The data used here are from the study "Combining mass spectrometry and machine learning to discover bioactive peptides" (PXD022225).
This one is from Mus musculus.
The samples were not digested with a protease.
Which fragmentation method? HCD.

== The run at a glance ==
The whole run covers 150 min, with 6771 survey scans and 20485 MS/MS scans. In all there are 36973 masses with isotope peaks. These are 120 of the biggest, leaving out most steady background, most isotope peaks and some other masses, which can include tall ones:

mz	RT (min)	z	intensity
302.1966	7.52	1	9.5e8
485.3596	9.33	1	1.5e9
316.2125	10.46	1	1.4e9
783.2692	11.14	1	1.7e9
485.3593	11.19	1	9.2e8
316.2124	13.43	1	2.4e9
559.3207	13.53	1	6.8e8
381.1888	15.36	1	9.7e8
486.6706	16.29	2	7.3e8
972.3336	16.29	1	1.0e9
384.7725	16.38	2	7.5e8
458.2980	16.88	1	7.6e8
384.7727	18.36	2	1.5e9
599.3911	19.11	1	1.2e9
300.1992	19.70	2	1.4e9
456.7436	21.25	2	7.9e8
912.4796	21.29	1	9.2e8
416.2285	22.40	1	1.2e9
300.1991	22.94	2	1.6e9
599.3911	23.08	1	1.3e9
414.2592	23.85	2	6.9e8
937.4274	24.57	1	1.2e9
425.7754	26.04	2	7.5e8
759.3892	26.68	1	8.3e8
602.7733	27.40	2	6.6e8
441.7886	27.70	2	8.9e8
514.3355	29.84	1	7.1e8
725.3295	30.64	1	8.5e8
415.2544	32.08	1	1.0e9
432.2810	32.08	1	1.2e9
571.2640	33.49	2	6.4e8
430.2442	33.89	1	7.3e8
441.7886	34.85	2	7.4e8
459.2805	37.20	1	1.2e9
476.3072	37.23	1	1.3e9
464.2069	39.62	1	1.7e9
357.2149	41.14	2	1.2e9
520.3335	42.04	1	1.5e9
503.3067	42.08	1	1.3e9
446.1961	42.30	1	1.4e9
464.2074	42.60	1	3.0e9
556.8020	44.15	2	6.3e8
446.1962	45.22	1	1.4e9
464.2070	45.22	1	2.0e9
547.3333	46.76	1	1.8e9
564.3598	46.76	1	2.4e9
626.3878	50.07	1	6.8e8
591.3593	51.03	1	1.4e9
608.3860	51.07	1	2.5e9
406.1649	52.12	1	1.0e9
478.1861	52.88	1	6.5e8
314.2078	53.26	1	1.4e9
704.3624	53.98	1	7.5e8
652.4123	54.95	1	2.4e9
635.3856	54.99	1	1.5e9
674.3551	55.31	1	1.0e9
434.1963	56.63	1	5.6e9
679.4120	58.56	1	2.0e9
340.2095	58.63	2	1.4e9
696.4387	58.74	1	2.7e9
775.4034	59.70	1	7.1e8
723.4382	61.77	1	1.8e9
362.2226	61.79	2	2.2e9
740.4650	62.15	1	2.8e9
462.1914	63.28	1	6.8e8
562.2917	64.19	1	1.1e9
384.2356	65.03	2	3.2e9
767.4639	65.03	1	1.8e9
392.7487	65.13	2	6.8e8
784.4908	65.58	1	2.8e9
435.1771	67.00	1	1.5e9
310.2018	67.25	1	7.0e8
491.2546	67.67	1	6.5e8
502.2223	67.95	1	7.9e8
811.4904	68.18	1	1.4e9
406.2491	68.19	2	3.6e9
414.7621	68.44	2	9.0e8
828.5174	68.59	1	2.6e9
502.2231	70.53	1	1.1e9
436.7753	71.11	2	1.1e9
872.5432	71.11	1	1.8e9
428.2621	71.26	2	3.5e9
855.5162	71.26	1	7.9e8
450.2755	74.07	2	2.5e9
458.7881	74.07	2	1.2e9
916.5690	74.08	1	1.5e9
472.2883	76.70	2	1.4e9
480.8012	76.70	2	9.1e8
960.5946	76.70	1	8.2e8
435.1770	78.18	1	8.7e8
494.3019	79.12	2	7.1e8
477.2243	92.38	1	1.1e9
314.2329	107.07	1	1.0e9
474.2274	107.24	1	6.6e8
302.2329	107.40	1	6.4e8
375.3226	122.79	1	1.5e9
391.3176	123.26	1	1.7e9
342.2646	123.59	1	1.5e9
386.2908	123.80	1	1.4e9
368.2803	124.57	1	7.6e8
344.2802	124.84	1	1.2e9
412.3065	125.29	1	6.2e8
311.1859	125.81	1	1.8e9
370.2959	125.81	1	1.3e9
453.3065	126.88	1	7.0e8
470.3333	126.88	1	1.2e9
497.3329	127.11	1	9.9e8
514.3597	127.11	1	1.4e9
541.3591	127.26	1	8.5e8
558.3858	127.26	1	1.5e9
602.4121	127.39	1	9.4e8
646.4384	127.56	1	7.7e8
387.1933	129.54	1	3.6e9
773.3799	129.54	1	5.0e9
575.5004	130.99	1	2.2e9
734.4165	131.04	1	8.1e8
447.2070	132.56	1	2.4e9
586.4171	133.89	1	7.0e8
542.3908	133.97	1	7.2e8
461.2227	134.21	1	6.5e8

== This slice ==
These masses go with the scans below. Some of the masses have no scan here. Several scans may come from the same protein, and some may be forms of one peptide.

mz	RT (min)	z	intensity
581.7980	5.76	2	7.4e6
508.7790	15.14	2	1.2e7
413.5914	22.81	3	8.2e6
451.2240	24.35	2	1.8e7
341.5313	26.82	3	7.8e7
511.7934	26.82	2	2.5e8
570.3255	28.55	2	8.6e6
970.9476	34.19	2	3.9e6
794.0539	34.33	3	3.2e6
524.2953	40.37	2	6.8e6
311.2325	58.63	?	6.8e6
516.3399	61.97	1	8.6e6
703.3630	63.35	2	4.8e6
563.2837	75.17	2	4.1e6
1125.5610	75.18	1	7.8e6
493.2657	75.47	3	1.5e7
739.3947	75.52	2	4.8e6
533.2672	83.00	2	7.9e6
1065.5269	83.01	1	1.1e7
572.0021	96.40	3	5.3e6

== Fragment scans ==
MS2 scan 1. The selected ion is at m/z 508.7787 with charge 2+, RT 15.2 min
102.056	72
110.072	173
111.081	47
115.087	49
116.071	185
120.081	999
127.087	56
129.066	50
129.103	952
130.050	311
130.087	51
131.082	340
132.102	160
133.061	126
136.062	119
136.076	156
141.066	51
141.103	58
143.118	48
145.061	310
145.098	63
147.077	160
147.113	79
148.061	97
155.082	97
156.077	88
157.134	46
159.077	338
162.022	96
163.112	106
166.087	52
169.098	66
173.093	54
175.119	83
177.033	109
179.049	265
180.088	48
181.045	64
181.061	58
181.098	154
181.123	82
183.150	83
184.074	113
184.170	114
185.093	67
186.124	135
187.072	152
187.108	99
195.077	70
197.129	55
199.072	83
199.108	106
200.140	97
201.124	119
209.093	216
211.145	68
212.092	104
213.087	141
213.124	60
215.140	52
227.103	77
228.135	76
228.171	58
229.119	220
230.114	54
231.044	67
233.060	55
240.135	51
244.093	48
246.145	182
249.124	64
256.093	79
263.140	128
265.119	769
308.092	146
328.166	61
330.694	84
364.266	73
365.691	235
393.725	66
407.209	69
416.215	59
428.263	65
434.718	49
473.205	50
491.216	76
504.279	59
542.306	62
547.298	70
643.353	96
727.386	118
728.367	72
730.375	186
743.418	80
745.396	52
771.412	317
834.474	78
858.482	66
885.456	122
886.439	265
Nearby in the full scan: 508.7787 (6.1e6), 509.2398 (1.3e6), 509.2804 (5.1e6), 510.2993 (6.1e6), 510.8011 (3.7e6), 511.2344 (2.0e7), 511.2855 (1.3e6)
Leading candidate: SAIRNTQNL
Est. probability: 99%
Other candidates: none close
Protein: Murinoglobulin-1 (Mug1, P28665)
Marked peaks: 132.102 y1 +L, 246.145 y2 +N, 745.396 y6, 858.482 y7 +I, 159.077 b2 +SA, 428.263 b4 +IR, 542.306 b5 +N, 643.353 b6 +T, 771.412 b7 +Q, 885.456 b8 +N, 228.135 y2-H2O, 229.119 y2-NH3, 727.386 y6-H2O, 728.367 y6-NH3, 141.066 b2-H2O, 434.718 b8-NH3 2+, 131.082 a2, 743.418 a7

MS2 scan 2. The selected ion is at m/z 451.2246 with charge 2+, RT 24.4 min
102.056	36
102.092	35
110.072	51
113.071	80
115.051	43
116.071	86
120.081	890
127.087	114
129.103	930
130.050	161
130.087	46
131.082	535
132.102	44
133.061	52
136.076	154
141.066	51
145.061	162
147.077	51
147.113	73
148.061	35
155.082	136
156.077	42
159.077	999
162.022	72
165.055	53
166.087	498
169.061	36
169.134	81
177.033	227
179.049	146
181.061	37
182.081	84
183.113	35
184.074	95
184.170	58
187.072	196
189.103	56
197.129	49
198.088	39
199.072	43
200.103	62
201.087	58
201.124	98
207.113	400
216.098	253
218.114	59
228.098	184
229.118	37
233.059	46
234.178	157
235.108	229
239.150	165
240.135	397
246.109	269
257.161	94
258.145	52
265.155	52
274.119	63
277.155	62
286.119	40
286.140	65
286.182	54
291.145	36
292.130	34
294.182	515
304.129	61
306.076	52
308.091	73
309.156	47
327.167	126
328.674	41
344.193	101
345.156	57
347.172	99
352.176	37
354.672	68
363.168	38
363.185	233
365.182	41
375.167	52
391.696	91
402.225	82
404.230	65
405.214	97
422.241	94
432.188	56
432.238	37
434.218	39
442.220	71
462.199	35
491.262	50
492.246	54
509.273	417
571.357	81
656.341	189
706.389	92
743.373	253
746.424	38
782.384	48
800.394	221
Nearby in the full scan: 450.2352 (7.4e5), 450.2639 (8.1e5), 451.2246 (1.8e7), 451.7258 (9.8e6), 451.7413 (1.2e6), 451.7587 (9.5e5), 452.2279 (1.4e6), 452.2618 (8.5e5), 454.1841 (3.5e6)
Leading candidate: TGSFSQKF
Est. probability: 99%
Other candidates: none close
Protein: Murinoglobulin-1 (Mug1, P28665) (or a close relative)
Marked peaks: 166.087 y1 +F, 294.182 y2 +K, 422.241 y3 +Q, 509.273 y4 +S, 656.341 y5 +F, 328.674 y5 2+, 743.373 y6 +S, 800.394 y7 +G, 159.077 b2 +TG, 246.109 b3 +S, 277.155 y2-NH3, 404.230 y3-H2O, 405.214 y3-NH3, 491.262 y4-H2O, 492.246 y4-NH3, 363.185 y6-H2O 2+, 782.384 y7-H2O, 391.696 y7-H2O 2+, 141.066 b2-H2O, 228.098 b3-H2O, 375.167 b4-H2O, 462.199 b5-H2O, 131.082 a2, 218.114 a3, 442.220 precursor-H2O 2+, 145.061 internal GS, 198.088 internal SQ-H2O, 207.113 internal SF-CO, 216.098 internal SQ, 235.108 internal SF, 257.161 internal QK, 274.119 internal GSF-H2O, 292.130 internal GSF, 344.193 internal SQK, 345.156 internal FSQ-H2O, 363.168 internal FSQ, 120.081 immonium F

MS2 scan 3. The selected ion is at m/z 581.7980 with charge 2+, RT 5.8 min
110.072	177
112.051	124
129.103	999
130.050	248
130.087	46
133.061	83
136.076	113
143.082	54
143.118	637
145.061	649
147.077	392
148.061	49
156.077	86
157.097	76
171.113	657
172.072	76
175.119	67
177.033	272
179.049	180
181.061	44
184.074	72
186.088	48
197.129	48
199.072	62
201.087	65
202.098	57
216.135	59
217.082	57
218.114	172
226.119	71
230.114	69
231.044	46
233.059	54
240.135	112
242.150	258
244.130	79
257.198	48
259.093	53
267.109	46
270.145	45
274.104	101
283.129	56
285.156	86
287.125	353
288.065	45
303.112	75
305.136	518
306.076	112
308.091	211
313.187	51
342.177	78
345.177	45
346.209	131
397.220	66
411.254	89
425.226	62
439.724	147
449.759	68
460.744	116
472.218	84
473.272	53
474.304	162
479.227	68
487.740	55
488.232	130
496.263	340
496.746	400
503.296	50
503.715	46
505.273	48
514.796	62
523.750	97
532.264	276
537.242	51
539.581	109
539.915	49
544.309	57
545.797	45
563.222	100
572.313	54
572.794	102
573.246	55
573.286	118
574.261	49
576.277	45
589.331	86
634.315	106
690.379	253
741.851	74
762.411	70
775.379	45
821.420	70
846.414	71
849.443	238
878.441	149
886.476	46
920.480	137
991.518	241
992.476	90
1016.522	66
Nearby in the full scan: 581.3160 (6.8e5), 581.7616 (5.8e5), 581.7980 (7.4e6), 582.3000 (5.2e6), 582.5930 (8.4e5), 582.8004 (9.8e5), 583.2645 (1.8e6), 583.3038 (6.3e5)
Leading candidate: VANGMTDKKAQ
Est. probability: 99%
Other candidates: none close
Protein: Very long chain fatty acid elongase 2 (Elovl2, Q9JLJ4)
Marked peaks: 147.077 y1 +Q, 218.114 y2 +A, 346.209 y3 +K, 474.304 y4 +K, 589.331 y5 +D, 690.379 y6 +T, 821.420 y7 +M, 878.441 y8 +G, 439.724 y8 2+, 992.476 y9 +N, 496.746 y9 2+, 532.264 y10 2+ +A, 171.113 b2 +VA, 285.156 b3 +N, 342.177 b4 +G, 574.261 b6 +MT, 1016.522 b10, 130.050 y1-NH3, 201.087 y2-NH3, 487.740 y9-H2O 2+, 488.232 y9-NH3 2+, 523.750 y10-NH3 2+, 143.118 a2, 572.794 precursor-H2O 2+, 573.286 precursor-NH3 2+, 303.112 internal NGM, 345.177 internal TDK, 473.272 internal TDKK

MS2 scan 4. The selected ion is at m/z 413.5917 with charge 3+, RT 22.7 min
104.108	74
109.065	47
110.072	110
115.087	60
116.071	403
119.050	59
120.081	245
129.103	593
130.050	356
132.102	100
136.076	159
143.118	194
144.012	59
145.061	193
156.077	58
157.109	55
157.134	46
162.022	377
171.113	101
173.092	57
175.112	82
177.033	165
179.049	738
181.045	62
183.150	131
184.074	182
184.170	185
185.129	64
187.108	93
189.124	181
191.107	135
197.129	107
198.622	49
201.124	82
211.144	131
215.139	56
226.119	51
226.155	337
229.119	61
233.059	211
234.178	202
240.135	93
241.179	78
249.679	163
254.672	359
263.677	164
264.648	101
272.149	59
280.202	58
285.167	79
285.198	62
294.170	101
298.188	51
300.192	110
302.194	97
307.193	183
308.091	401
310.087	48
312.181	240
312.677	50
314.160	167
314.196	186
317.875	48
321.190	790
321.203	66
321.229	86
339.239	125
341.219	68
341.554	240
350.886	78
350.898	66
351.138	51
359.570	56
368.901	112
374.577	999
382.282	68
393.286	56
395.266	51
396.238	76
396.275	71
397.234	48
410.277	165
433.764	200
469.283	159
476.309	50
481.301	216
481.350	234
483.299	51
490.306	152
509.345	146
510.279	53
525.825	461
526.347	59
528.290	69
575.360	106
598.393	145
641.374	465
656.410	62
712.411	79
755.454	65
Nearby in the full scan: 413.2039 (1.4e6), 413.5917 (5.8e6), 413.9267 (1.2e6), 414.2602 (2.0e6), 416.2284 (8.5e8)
Leading candidate: RQKLDPKIAVA
Est. probability: 99%
Other candidates: none close
Protein: Triosephosphate isomerase (Tpi1, P17751)
Marked peaks: 189.124 y2 +VA, 598.393 y6, 285.167 b2 +RQ, 526.347 b4 +KL, 263.677 b4 2+, 641.374 b5 +D, 321.190 b5 2+, 433.764 b7 2+ +PK, 490.306 b8 2+ +I, 525.825 b9 2+ +A, 575.360 b10 2+ +V, 171.113 y2-H2O, 396.238 b3-NH3, 198.622 b3-NH3 2+, 254.672 b4-H2O 2+, 312.677 b5-NH3 2+, 481.301 b8-H2O 2+, 339.239 internal PKI, 410.277 internal PKIA, 509.345 internal PKIAV

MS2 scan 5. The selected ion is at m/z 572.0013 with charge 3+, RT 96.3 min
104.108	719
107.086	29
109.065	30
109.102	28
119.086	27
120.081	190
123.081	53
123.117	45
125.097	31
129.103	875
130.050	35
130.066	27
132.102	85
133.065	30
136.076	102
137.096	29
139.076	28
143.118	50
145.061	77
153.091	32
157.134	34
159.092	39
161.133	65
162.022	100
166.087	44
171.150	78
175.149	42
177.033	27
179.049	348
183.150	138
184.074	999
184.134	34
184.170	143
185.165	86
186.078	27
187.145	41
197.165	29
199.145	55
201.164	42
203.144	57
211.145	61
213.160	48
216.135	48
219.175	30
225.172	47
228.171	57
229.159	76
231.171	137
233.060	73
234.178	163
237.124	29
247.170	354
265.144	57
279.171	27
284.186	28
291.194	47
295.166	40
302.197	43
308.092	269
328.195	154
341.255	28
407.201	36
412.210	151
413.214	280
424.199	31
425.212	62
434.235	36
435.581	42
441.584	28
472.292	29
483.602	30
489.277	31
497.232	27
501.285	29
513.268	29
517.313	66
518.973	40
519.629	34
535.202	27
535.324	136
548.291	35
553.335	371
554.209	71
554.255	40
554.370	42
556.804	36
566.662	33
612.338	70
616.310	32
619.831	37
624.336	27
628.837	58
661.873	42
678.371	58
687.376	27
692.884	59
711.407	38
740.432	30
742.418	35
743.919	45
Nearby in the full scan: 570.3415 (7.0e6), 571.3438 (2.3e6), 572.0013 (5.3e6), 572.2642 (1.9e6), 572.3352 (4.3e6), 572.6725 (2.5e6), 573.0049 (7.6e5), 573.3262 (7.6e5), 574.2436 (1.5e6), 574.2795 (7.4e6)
Leading candidate: KVIADNVKDWSKVVL
Est. probability: 90%
Other candidates: none close
Protein: Triosephosphate isomerase (Tpi1, P17751)
Marked peaks: 132.102 y1 +L, 231.171 y2 +V, 687.376 y12 2+, 743.919 y13 2+ +I, 228.171 b2 +KV, 341.255 b3 +I, 740.432 b7, 628.837 b11 2+, 692.884 b12 2+ +K, 742.418 b13 2+ +V, 213.160 y2-H2O, 678.371 y12-H2O 2+, 211.145 b2-NH3, 624.336 b6-NH3, 619.831 b11-H2O 2+, 159.092 immonium W

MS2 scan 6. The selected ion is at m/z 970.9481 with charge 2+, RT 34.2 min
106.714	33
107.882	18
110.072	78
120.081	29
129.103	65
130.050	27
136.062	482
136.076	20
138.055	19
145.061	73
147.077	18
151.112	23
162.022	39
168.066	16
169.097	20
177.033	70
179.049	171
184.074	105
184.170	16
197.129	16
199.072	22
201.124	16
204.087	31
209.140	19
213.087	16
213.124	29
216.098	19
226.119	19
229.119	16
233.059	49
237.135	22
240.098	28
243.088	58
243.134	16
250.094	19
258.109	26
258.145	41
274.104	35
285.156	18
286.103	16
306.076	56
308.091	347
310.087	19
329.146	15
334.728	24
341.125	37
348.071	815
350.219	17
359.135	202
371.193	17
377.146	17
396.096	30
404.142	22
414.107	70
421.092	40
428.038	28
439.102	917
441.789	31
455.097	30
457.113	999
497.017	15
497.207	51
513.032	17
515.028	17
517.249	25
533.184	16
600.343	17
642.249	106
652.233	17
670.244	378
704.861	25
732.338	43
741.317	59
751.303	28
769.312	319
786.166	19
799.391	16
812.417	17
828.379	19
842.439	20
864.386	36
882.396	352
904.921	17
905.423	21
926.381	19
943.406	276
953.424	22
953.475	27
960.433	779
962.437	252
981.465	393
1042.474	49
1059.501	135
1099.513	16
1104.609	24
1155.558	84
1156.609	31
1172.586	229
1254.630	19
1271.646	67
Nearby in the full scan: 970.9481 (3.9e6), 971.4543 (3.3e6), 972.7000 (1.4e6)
Leading candidate: [+42.0106]-SSSNDHVLVPMSQRNNN
Est. probability: 99%
Other candidates: none close
Protein: Broad substrate specificity ATP-binding cassette transporter ABCG2 (Abcg2, Q7TMS5)
Marked peaks: 517.249 y4, 732.338 y6 +SQ, 960.433 y8 +PM, 1059.501 y9 +V, 1172.586 y10 +L, 1271.646 y11 +V, 704.861 y12 2+ +H, 130.050 b1 +[+42.0106]-S, 533.184 b5, 670.244 b6 +H, 769.312 b7 +V, 882.396 b8 +L, 981.465 b9 +V, 904.921 b16 2+, 943.406 y8-NH3, 1042.474 y9-NH3, 1155.558 y10-NH3, 1254.630 y11-NH3, 199.072 b2-H2O, 286.103 b3-H2O, 652.233 b6-H2O, 751.303 b7-H2O, 864.386 b8-H2O, 642.249 a6, 741.317 a7, 953.475 a9, 962.437 precursor-NH3 2+, 350.219 internal HVL, 404.142 internal SSND, 110.072 immonium H, 905.423 b16 2+ isotope

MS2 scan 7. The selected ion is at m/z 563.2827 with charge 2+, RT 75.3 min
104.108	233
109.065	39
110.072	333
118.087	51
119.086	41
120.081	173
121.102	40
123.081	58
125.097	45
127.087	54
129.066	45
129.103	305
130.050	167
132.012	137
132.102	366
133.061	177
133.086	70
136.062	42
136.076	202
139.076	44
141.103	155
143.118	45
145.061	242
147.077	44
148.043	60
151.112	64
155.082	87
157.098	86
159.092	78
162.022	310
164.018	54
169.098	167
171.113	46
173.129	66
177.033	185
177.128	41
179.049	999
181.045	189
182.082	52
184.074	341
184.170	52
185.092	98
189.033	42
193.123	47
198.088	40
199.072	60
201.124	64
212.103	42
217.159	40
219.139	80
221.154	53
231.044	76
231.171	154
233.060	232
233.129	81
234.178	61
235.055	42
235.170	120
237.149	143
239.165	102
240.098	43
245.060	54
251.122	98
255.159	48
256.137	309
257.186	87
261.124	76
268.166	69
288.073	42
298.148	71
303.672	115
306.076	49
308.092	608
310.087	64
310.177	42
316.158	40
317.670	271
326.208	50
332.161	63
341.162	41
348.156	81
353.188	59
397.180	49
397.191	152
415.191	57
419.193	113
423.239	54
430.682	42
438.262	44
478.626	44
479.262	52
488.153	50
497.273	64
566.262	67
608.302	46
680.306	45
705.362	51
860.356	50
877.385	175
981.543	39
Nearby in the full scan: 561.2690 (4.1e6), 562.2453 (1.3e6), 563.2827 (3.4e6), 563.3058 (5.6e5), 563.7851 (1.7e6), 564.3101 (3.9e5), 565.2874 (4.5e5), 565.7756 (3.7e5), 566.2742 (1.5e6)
Leading candidate: SPYAFNGGTVL
Est. probability: 90%
Other candidates: none close
Protein: Proteasome subunit beta type-1 (Psmb1, O09061)
Marked peaks: 132.102 y1 +L, 231.171 y2 +V, 185.092 b2 +SP, 348.156 b3 +Y, 419.193 b4 +A, 566.262 b5 +F, 680.306 b6 +N, 877.385 b9-H2O, 157.098 a2, 120.081 immonium F, 136.076 immonium Y

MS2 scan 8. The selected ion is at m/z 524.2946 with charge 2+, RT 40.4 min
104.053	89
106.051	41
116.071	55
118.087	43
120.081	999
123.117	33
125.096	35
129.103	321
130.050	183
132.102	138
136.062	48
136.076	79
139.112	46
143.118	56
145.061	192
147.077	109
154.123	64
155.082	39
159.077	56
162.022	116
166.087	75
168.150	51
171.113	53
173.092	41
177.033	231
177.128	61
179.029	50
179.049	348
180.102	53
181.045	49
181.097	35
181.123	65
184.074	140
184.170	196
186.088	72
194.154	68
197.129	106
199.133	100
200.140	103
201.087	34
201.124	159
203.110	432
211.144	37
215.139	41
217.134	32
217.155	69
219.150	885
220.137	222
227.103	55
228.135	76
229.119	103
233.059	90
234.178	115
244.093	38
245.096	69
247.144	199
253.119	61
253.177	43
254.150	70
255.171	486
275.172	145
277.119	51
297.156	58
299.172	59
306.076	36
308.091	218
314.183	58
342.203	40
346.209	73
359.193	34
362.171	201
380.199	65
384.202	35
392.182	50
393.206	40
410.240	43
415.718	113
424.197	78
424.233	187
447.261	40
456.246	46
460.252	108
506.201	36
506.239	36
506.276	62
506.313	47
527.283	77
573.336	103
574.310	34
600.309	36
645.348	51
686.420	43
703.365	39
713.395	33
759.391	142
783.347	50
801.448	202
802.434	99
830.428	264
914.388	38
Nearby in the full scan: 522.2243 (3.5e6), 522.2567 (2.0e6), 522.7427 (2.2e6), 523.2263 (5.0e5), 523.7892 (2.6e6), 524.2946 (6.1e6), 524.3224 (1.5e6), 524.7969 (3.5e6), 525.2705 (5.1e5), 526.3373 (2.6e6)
Leading candidate: FVDIINAKQ
Est. probability: 99%
Other candidates: none close
Protein: Triosephosphate isomerase (Tpi1, P17751)
Marked peaks: 147.077 y1 +Q, 275.172 y2 +K, 346.209 y3 +A, 460.252 y4 +N, 573.336 y5 +I, 686.420 y6 +I, 801.448 y7 +D, 247.144 b2 +FV, 362.171 b3 +D, 130.050 y1-NH3, 219.150 a2, 299.172 internal INA, 314.183 internal NAK, 342.203 internal DII, 456.246 internal DIIN, 120.081 immonium F

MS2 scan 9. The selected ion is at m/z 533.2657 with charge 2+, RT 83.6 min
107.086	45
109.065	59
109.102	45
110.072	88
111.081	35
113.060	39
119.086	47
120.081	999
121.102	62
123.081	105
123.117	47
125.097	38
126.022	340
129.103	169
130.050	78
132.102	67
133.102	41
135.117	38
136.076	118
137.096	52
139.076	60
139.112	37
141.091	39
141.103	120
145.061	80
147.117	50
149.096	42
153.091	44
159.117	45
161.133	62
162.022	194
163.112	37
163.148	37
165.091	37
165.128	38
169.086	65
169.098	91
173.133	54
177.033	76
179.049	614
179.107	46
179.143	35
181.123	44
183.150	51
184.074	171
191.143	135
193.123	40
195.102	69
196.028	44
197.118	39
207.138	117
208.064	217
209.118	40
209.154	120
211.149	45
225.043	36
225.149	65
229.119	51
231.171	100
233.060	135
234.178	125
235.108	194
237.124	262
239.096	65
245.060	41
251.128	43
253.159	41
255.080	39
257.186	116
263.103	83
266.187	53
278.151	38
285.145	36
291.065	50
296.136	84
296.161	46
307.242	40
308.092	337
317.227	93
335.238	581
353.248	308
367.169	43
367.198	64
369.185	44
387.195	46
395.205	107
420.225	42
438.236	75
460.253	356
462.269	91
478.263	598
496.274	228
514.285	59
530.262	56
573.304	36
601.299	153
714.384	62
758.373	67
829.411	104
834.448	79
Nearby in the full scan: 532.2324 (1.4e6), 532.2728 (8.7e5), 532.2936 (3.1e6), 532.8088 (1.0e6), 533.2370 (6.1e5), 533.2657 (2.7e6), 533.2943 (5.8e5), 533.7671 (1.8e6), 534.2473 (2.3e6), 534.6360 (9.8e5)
Leading candidate: APPTAYIDFA
Est. probability: 98%
Other candidates: none close
Protein: Triosephosphate isomerase (Tpi1, P17751)
Marked peaks: 237.124 y2 +FA, 169.098 b2 +AP, 367.198 b4 +PT, 438.236 b5 +A, 601.299 b6 +Y, 714.384 b7 +I, 829.411 b8 +D, 420.225 b5-H2O, 141.103 a2, 573.304 a6, 120.081 immonium F, 136.076 immonium Y

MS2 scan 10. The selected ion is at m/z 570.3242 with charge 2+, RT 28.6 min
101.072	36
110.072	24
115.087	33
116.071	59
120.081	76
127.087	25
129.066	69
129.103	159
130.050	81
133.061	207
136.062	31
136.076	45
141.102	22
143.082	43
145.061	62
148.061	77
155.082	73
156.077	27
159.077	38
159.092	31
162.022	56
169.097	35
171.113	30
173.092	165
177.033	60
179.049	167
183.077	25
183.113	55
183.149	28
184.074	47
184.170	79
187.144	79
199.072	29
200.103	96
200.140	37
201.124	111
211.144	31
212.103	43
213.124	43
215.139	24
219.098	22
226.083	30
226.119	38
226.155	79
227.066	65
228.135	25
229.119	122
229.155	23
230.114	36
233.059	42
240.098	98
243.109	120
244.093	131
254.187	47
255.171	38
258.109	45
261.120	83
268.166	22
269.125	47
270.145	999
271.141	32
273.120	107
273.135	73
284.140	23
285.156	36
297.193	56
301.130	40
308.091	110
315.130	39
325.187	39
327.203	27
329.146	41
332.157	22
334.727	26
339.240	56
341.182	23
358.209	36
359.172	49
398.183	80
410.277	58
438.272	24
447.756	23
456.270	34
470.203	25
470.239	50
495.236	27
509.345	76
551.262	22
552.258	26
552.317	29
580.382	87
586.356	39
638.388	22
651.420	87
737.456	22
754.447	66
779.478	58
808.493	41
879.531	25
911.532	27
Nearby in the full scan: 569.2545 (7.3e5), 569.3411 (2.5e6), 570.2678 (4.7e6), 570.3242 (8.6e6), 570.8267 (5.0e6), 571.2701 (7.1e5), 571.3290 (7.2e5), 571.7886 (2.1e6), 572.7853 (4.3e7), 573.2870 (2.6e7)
Leading candidate: LDPKIAVAAQN
Est. probability: 90%
Other candidates: none close
Protein: Triosephosphate isomerase (Tpi1, P17751)
Marked peaks: 133.061 y1 +N, 261.120 y2 +Q, 332.157 y3 +A, 911.532 y9, 456.270 y9 2+, 229.119 b2 +LD, 638.388 b6, 737.456 b7 +V, 808.493 b8 +A, 879.531 b9 +A, 243.109 y2-H2O, 244.093 y2-NH3, 315.130 y3-NH3, 447.756 y9-NH3 2+, 201.124 a2, 101.072 immonium Q

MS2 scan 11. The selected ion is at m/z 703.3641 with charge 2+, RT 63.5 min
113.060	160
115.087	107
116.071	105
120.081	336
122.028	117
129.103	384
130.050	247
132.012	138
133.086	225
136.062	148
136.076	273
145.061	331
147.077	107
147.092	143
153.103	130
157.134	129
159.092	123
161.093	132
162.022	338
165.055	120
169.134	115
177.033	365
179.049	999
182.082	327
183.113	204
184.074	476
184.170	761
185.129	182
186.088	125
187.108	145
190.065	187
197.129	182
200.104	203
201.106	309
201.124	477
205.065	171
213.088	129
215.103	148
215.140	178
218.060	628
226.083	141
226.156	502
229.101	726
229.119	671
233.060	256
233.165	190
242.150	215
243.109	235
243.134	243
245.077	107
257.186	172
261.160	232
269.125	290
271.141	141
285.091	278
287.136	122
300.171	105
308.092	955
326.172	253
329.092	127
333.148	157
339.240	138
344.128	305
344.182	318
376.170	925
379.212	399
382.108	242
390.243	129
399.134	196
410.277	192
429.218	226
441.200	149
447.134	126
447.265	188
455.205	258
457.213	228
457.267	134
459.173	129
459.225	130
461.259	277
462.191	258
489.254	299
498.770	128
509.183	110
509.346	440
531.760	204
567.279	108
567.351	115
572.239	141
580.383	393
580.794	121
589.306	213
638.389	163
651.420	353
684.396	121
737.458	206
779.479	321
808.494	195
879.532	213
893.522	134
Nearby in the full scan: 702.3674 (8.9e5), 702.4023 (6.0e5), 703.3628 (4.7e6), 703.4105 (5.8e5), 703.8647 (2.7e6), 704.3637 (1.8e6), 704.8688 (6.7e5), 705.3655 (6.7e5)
Against scan 10, the neutral mass is about 266.08 Da heavier. Shared peaks include scan 10's b2, b6, b7, b8 and b9. Shifted by that mass, divided by the ion's charge: that scan's y1 to 399.134 (y3 here), y9 2+ to 589.306 (y11 2+ here).
Leading candidate: LDPKIAVAAQNCY
Est. probability: 99%
Other candidates: none close
Protein: Triosephosphate isomerase (Tpi1, P17751)
Marked peaks: 182.082 y1 +Y, 285.091 y2 +C, 399.134 y3 +N, 589.306 y11 2+, 229.119 b2 +LD, 326.172 b3 +P, 567.351 b5 +KI, 638.389 b6 +A, 737.458 b7 +V, 808.494 b8 +A, 879.532 b9 +A, 382.108 y3-NH3, 509.183 y4-H2O, 580.794 y11-NH3 2+, 201.124 a2, 136.076 immonium Y

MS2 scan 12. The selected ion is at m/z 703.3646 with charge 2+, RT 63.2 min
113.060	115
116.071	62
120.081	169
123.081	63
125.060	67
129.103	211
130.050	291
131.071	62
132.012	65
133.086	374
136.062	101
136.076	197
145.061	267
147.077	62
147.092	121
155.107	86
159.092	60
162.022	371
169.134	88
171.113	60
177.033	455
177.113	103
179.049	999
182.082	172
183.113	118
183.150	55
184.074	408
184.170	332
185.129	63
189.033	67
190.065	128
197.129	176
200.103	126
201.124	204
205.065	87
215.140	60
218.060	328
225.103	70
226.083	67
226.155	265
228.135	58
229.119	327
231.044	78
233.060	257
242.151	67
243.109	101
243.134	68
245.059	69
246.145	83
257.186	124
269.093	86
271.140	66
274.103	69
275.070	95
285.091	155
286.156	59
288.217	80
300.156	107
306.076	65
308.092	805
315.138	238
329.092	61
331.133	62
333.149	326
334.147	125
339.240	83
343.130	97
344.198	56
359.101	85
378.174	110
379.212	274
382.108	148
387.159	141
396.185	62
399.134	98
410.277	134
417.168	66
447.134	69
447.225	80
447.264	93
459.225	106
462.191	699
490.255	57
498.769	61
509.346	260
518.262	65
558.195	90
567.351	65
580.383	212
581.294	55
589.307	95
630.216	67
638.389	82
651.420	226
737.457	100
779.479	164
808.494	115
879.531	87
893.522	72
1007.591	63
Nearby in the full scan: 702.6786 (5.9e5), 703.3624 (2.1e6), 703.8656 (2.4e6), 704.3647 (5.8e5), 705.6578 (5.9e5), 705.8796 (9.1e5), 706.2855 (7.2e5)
Same precursor as scan 11 and at about the same time. Shared peaks include scan 11's b6, b7, b8, b9, y1, y2, y3 and y11 2+.
Leading candidate: LDPKIAVAAQNCY
Est. probability: 90%
Other candidates: none close
Protein: Triosephosphate isomerase (Tpi1, P17751)
Marked peaks: 182.082 y1 +Y, 285.091 y2 +C, 399.134 y3 +N, 589.307 y11 2+, 229.119 b2 +LD, 567.351 b5 +PKI, 638.389 b6 +A, 737.457 b7 +V, 808.494 b8 +A, 879.531 b9 +A, 1007.591 b10 +Q, 382.108 y3-NH3, 201.124 a2, 136.076 immonium Y

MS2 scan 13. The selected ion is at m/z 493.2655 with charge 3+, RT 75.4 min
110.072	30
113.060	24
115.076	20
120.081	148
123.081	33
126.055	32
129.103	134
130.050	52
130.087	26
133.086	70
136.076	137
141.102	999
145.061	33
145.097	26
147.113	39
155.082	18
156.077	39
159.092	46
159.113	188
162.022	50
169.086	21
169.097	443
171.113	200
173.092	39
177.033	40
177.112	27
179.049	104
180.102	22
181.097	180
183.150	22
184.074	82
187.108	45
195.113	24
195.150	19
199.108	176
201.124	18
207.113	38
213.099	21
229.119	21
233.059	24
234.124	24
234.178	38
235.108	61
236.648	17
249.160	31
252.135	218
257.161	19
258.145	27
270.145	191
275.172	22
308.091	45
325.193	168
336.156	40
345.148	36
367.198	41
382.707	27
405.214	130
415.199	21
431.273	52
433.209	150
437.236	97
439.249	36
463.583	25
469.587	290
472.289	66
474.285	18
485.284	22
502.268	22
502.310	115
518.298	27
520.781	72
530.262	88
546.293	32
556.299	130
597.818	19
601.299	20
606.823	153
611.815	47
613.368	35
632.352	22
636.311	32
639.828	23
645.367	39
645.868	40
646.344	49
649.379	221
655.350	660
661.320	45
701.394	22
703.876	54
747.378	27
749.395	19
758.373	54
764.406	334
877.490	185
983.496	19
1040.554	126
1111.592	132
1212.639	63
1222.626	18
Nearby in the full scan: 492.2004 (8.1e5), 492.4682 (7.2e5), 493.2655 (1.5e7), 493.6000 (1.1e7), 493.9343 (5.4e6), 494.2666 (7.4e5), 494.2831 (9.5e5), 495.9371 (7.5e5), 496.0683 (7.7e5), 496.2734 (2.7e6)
Compared with scan 9, this peptide measures about 412.26 Da heavier. The peaks in common include scan 9's b2, b4 and b6. Moved by the same mass: that scan's y2 to 649.379 (y5 here).
Leading candidate: APPTAYIDFARQK
Est. probability: 99%
Other candidates: none close
Protein: Triosephosphate isomerase (Tpi1, P17751)
Marked peaks: 147.113 y1 +K, 275.172 y2 +Q, 431.273 y3 +R, 502.310 y4 +A, 649.379 y5 +F, 325.193 y5 2+, 764.406 y6 +D, 382.707 y6 2+, 877.490 y7 +I, 439.249 y7 2+, 1040.554 y8 +Y, 520.781 y8 2+, 1111.592 y9 +A, 556.299 y9 2+, 1212.639 y10 +T, 606.823 y10 2+, 655.350 y11 2+ +P, 437.236 y11 3+, 703.876 y12 2+ +P, 469.587 y12 3+, 169.097 b2 +AP, 367.198 b4 +PT, 601.299 b6 +AY, 129.103 y1-H2O, 130.087 y1-NH3, 257.161 y2-H2O, 258.145 y2-NH3, 485.284 y4-NH3, 632.352 y5-NH3, 747.378 y6-NH3, 597.818 y10-H2O 2+, 646.344 y11-H2O 2+, 141.102 a2, 145.097 internal TA-CO, 155.082 internal TA-H2O, 171.113 internal PT-CO, 173.092 internal TA, 181.097 internal PT-H2O, 195.113 internal PP, 199.108 internal PT, 201.124 internal ID-CO, 207.113 internal AY-CO, 229.119 internal ID, 235.108 internal AY, 252.135 internal PTA-H2O, 270.145 internal PTA, 336.156 internal TAY, 433.209 internal PTAY, 530.262 internal PPTAY, 546.293 internal PTAYI, 661.320 internal PTAYID, 120.081 immonium F, 136.076 immonium Y

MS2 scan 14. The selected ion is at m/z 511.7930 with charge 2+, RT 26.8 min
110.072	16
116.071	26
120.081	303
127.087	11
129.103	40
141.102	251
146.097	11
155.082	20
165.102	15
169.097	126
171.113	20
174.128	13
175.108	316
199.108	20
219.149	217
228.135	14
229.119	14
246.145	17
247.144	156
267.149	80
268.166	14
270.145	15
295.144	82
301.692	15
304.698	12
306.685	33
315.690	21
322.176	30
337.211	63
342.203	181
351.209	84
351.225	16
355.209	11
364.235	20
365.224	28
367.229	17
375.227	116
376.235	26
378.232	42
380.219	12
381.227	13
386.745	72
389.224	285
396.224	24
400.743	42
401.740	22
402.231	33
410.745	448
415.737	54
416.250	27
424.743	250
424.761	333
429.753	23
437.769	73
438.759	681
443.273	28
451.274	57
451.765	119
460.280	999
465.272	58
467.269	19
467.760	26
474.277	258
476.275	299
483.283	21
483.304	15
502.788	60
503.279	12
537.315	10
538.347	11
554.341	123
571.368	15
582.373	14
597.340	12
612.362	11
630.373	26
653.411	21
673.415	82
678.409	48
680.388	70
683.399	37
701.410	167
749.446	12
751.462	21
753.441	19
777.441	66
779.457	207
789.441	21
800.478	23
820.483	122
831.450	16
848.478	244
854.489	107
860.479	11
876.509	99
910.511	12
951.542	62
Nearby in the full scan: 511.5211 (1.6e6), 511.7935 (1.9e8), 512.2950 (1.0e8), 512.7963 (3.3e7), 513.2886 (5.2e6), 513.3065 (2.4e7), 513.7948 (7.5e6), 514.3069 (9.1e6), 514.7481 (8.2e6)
Leading candidate: APTRKFFVG
Est. probability: 99%
Other candidates: none close
Protein: Triosephosphate isomerase (Tpi1, P17751)
Marked peaks: 175.108 y2 +VG, 322.176 y3 +F, 597.340 y5 +KF, 753.441 y6 +R, 854.489 y7 +T, 951.542 y8 +P, 476.275 y8 2+, 169.097 b2 +AP, 270.145 b3 +T, 554.341 b5 +RK, 701.410 b6 +F, 351.209 b6 2+, 848.478 b7 +F, 424.743 b7 2+, 474.277 b8 2+ +V, 467.269 y8-H2O 2+, 467.760 y8-NH3 2+, 537.315 b5-NH3, 683.399 b6-H2O, 342.203 b6-H2O 2+, 831.450 b7-NH3, 415.737 b7-H2O 2+, 465.272 b8-H2O 2+, 141.102 a2, 673.415 a6, 820.483 a7, 502.788 precursor-H2O 2+, 503.279 precursor-NH3 2+, 355.209 internal PTR, 483.304 internal PTRK, 630.373 internal PTRKF, 777.441 internal PTRKFF, 120.081 immonium F

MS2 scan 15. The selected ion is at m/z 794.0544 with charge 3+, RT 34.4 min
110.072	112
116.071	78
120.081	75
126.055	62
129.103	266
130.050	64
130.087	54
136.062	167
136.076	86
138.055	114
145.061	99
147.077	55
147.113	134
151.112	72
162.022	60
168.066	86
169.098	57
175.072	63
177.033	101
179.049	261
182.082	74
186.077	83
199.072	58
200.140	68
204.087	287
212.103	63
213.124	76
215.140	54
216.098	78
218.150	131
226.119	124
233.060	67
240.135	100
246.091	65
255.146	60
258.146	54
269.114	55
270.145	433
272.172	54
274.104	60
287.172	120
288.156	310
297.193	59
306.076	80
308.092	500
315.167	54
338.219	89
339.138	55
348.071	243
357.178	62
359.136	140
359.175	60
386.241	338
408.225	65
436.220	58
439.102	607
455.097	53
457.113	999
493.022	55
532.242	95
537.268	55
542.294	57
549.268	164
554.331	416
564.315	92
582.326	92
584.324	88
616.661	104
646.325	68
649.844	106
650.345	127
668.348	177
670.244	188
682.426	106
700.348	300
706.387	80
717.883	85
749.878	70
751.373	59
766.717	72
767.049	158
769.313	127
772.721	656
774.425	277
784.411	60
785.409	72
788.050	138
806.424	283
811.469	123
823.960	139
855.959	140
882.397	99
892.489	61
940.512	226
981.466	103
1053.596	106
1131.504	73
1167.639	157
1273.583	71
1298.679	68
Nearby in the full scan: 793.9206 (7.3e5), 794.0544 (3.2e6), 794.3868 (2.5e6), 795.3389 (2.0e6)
Compared with scan 6, this peptide measures about 439.26 Da heavier. Recurring here: scan 6's b1, b6, b7, b8 and b9.
Leading candidate: [+42.0106]-SSSNDHVLVPM[+15.9949]SQRNNNGLPR
Est. probability: 90%
Other candidates: none close
Protein: Broad substrate specificity ATP-binding cassette transporter ABCG2 (Abcg2, Q7TMS5)
Marked peaks: 272.172 y2 +PR, 784.411 y7, 940.512 y8 +R, 700.348 y12 2+, 749.878 y13 2+ +V, 806.424 y14 2+ +L, 855.959 y15 2+ +V, 130.050 b1 +[+42.0106]-S, 670.244 b6, 769.313 b7 +V, 882.397 b8 +L, 981.466 b9 +V, 255.146 y2-NH3, 668.348 y12-CH4SO 2+, 717.883 y13-CH4SO 2+, 774.425 y14-CH4SO 2+, 823.960 y15-CH4SO 2+, 199.072 b2-H2O, 772.721 precursor-CH4SO 3+, 788.050 precursor-H2O 3+, 110.072 immonium H

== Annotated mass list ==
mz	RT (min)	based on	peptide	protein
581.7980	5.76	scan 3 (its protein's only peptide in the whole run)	VANGMTDKKAQ	Elovl2 (rests on one peptide)
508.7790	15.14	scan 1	SAIRNTQNL	Mug1
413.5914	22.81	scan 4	RQKLDPKIAVA	Tpi1
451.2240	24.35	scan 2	TGSFSQKF	Mug1 (or a close relative)
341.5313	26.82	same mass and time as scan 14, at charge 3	APTRKFFVG	Tpi1
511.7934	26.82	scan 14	APTRKFFVG	Tpi1
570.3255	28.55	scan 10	LDPKIAVAAQN	Tpi1
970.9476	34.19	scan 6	[+42.0106]-SSSNDHVLVPMSQRNNN	Abcg2
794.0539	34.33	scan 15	[+42.0106]-SSSNDHVLVPM[+15.9949]SQRNNNGLPR	Abcg2
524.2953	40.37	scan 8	FVDIINAKQ	Tpi1
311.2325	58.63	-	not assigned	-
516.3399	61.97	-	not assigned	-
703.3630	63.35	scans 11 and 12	LDPKIAVAAQNCY	Tpi1
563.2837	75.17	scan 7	SPYAFNGGTVL	Psmb1
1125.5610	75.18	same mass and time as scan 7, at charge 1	SPYAFNGGTVL	Psmb1
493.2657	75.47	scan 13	APPTAYIDFARQK	Tpi1
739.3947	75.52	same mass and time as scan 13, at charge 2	APPTAYIDFARQK	Tpi1
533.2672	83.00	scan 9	APPTAYIDFA	Tpi1
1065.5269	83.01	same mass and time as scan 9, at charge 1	APPTAYIDFA	Tpi1
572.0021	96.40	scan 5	KVIADNVKDWSKVVL	Tpi1

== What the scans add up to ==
- Scans 1 and 2: 2 peptides of Murinoglobulin-1 (Mug1, P28665). These scans cover residues 959-967 and 1285-1292 of its 1476 residues. 1 of the peptides could also come from a close relative.
- Scans 4, 5, 8, 9, 10, 11, 12, 13 and 14: 8 peptides of Triosephosphate isomerase (Tpi1, P17751). These scans cover residues 2-10, 43-68, 149-163 and 241-249 of its 249 residues.
- Scans 6 and 15: 2 peptides of Broad substrate specificity ATP-binding cassette transporter ABCG2 (Abcg2, Q7TMS5). These scans cover residues 2-22 of its 657 residues.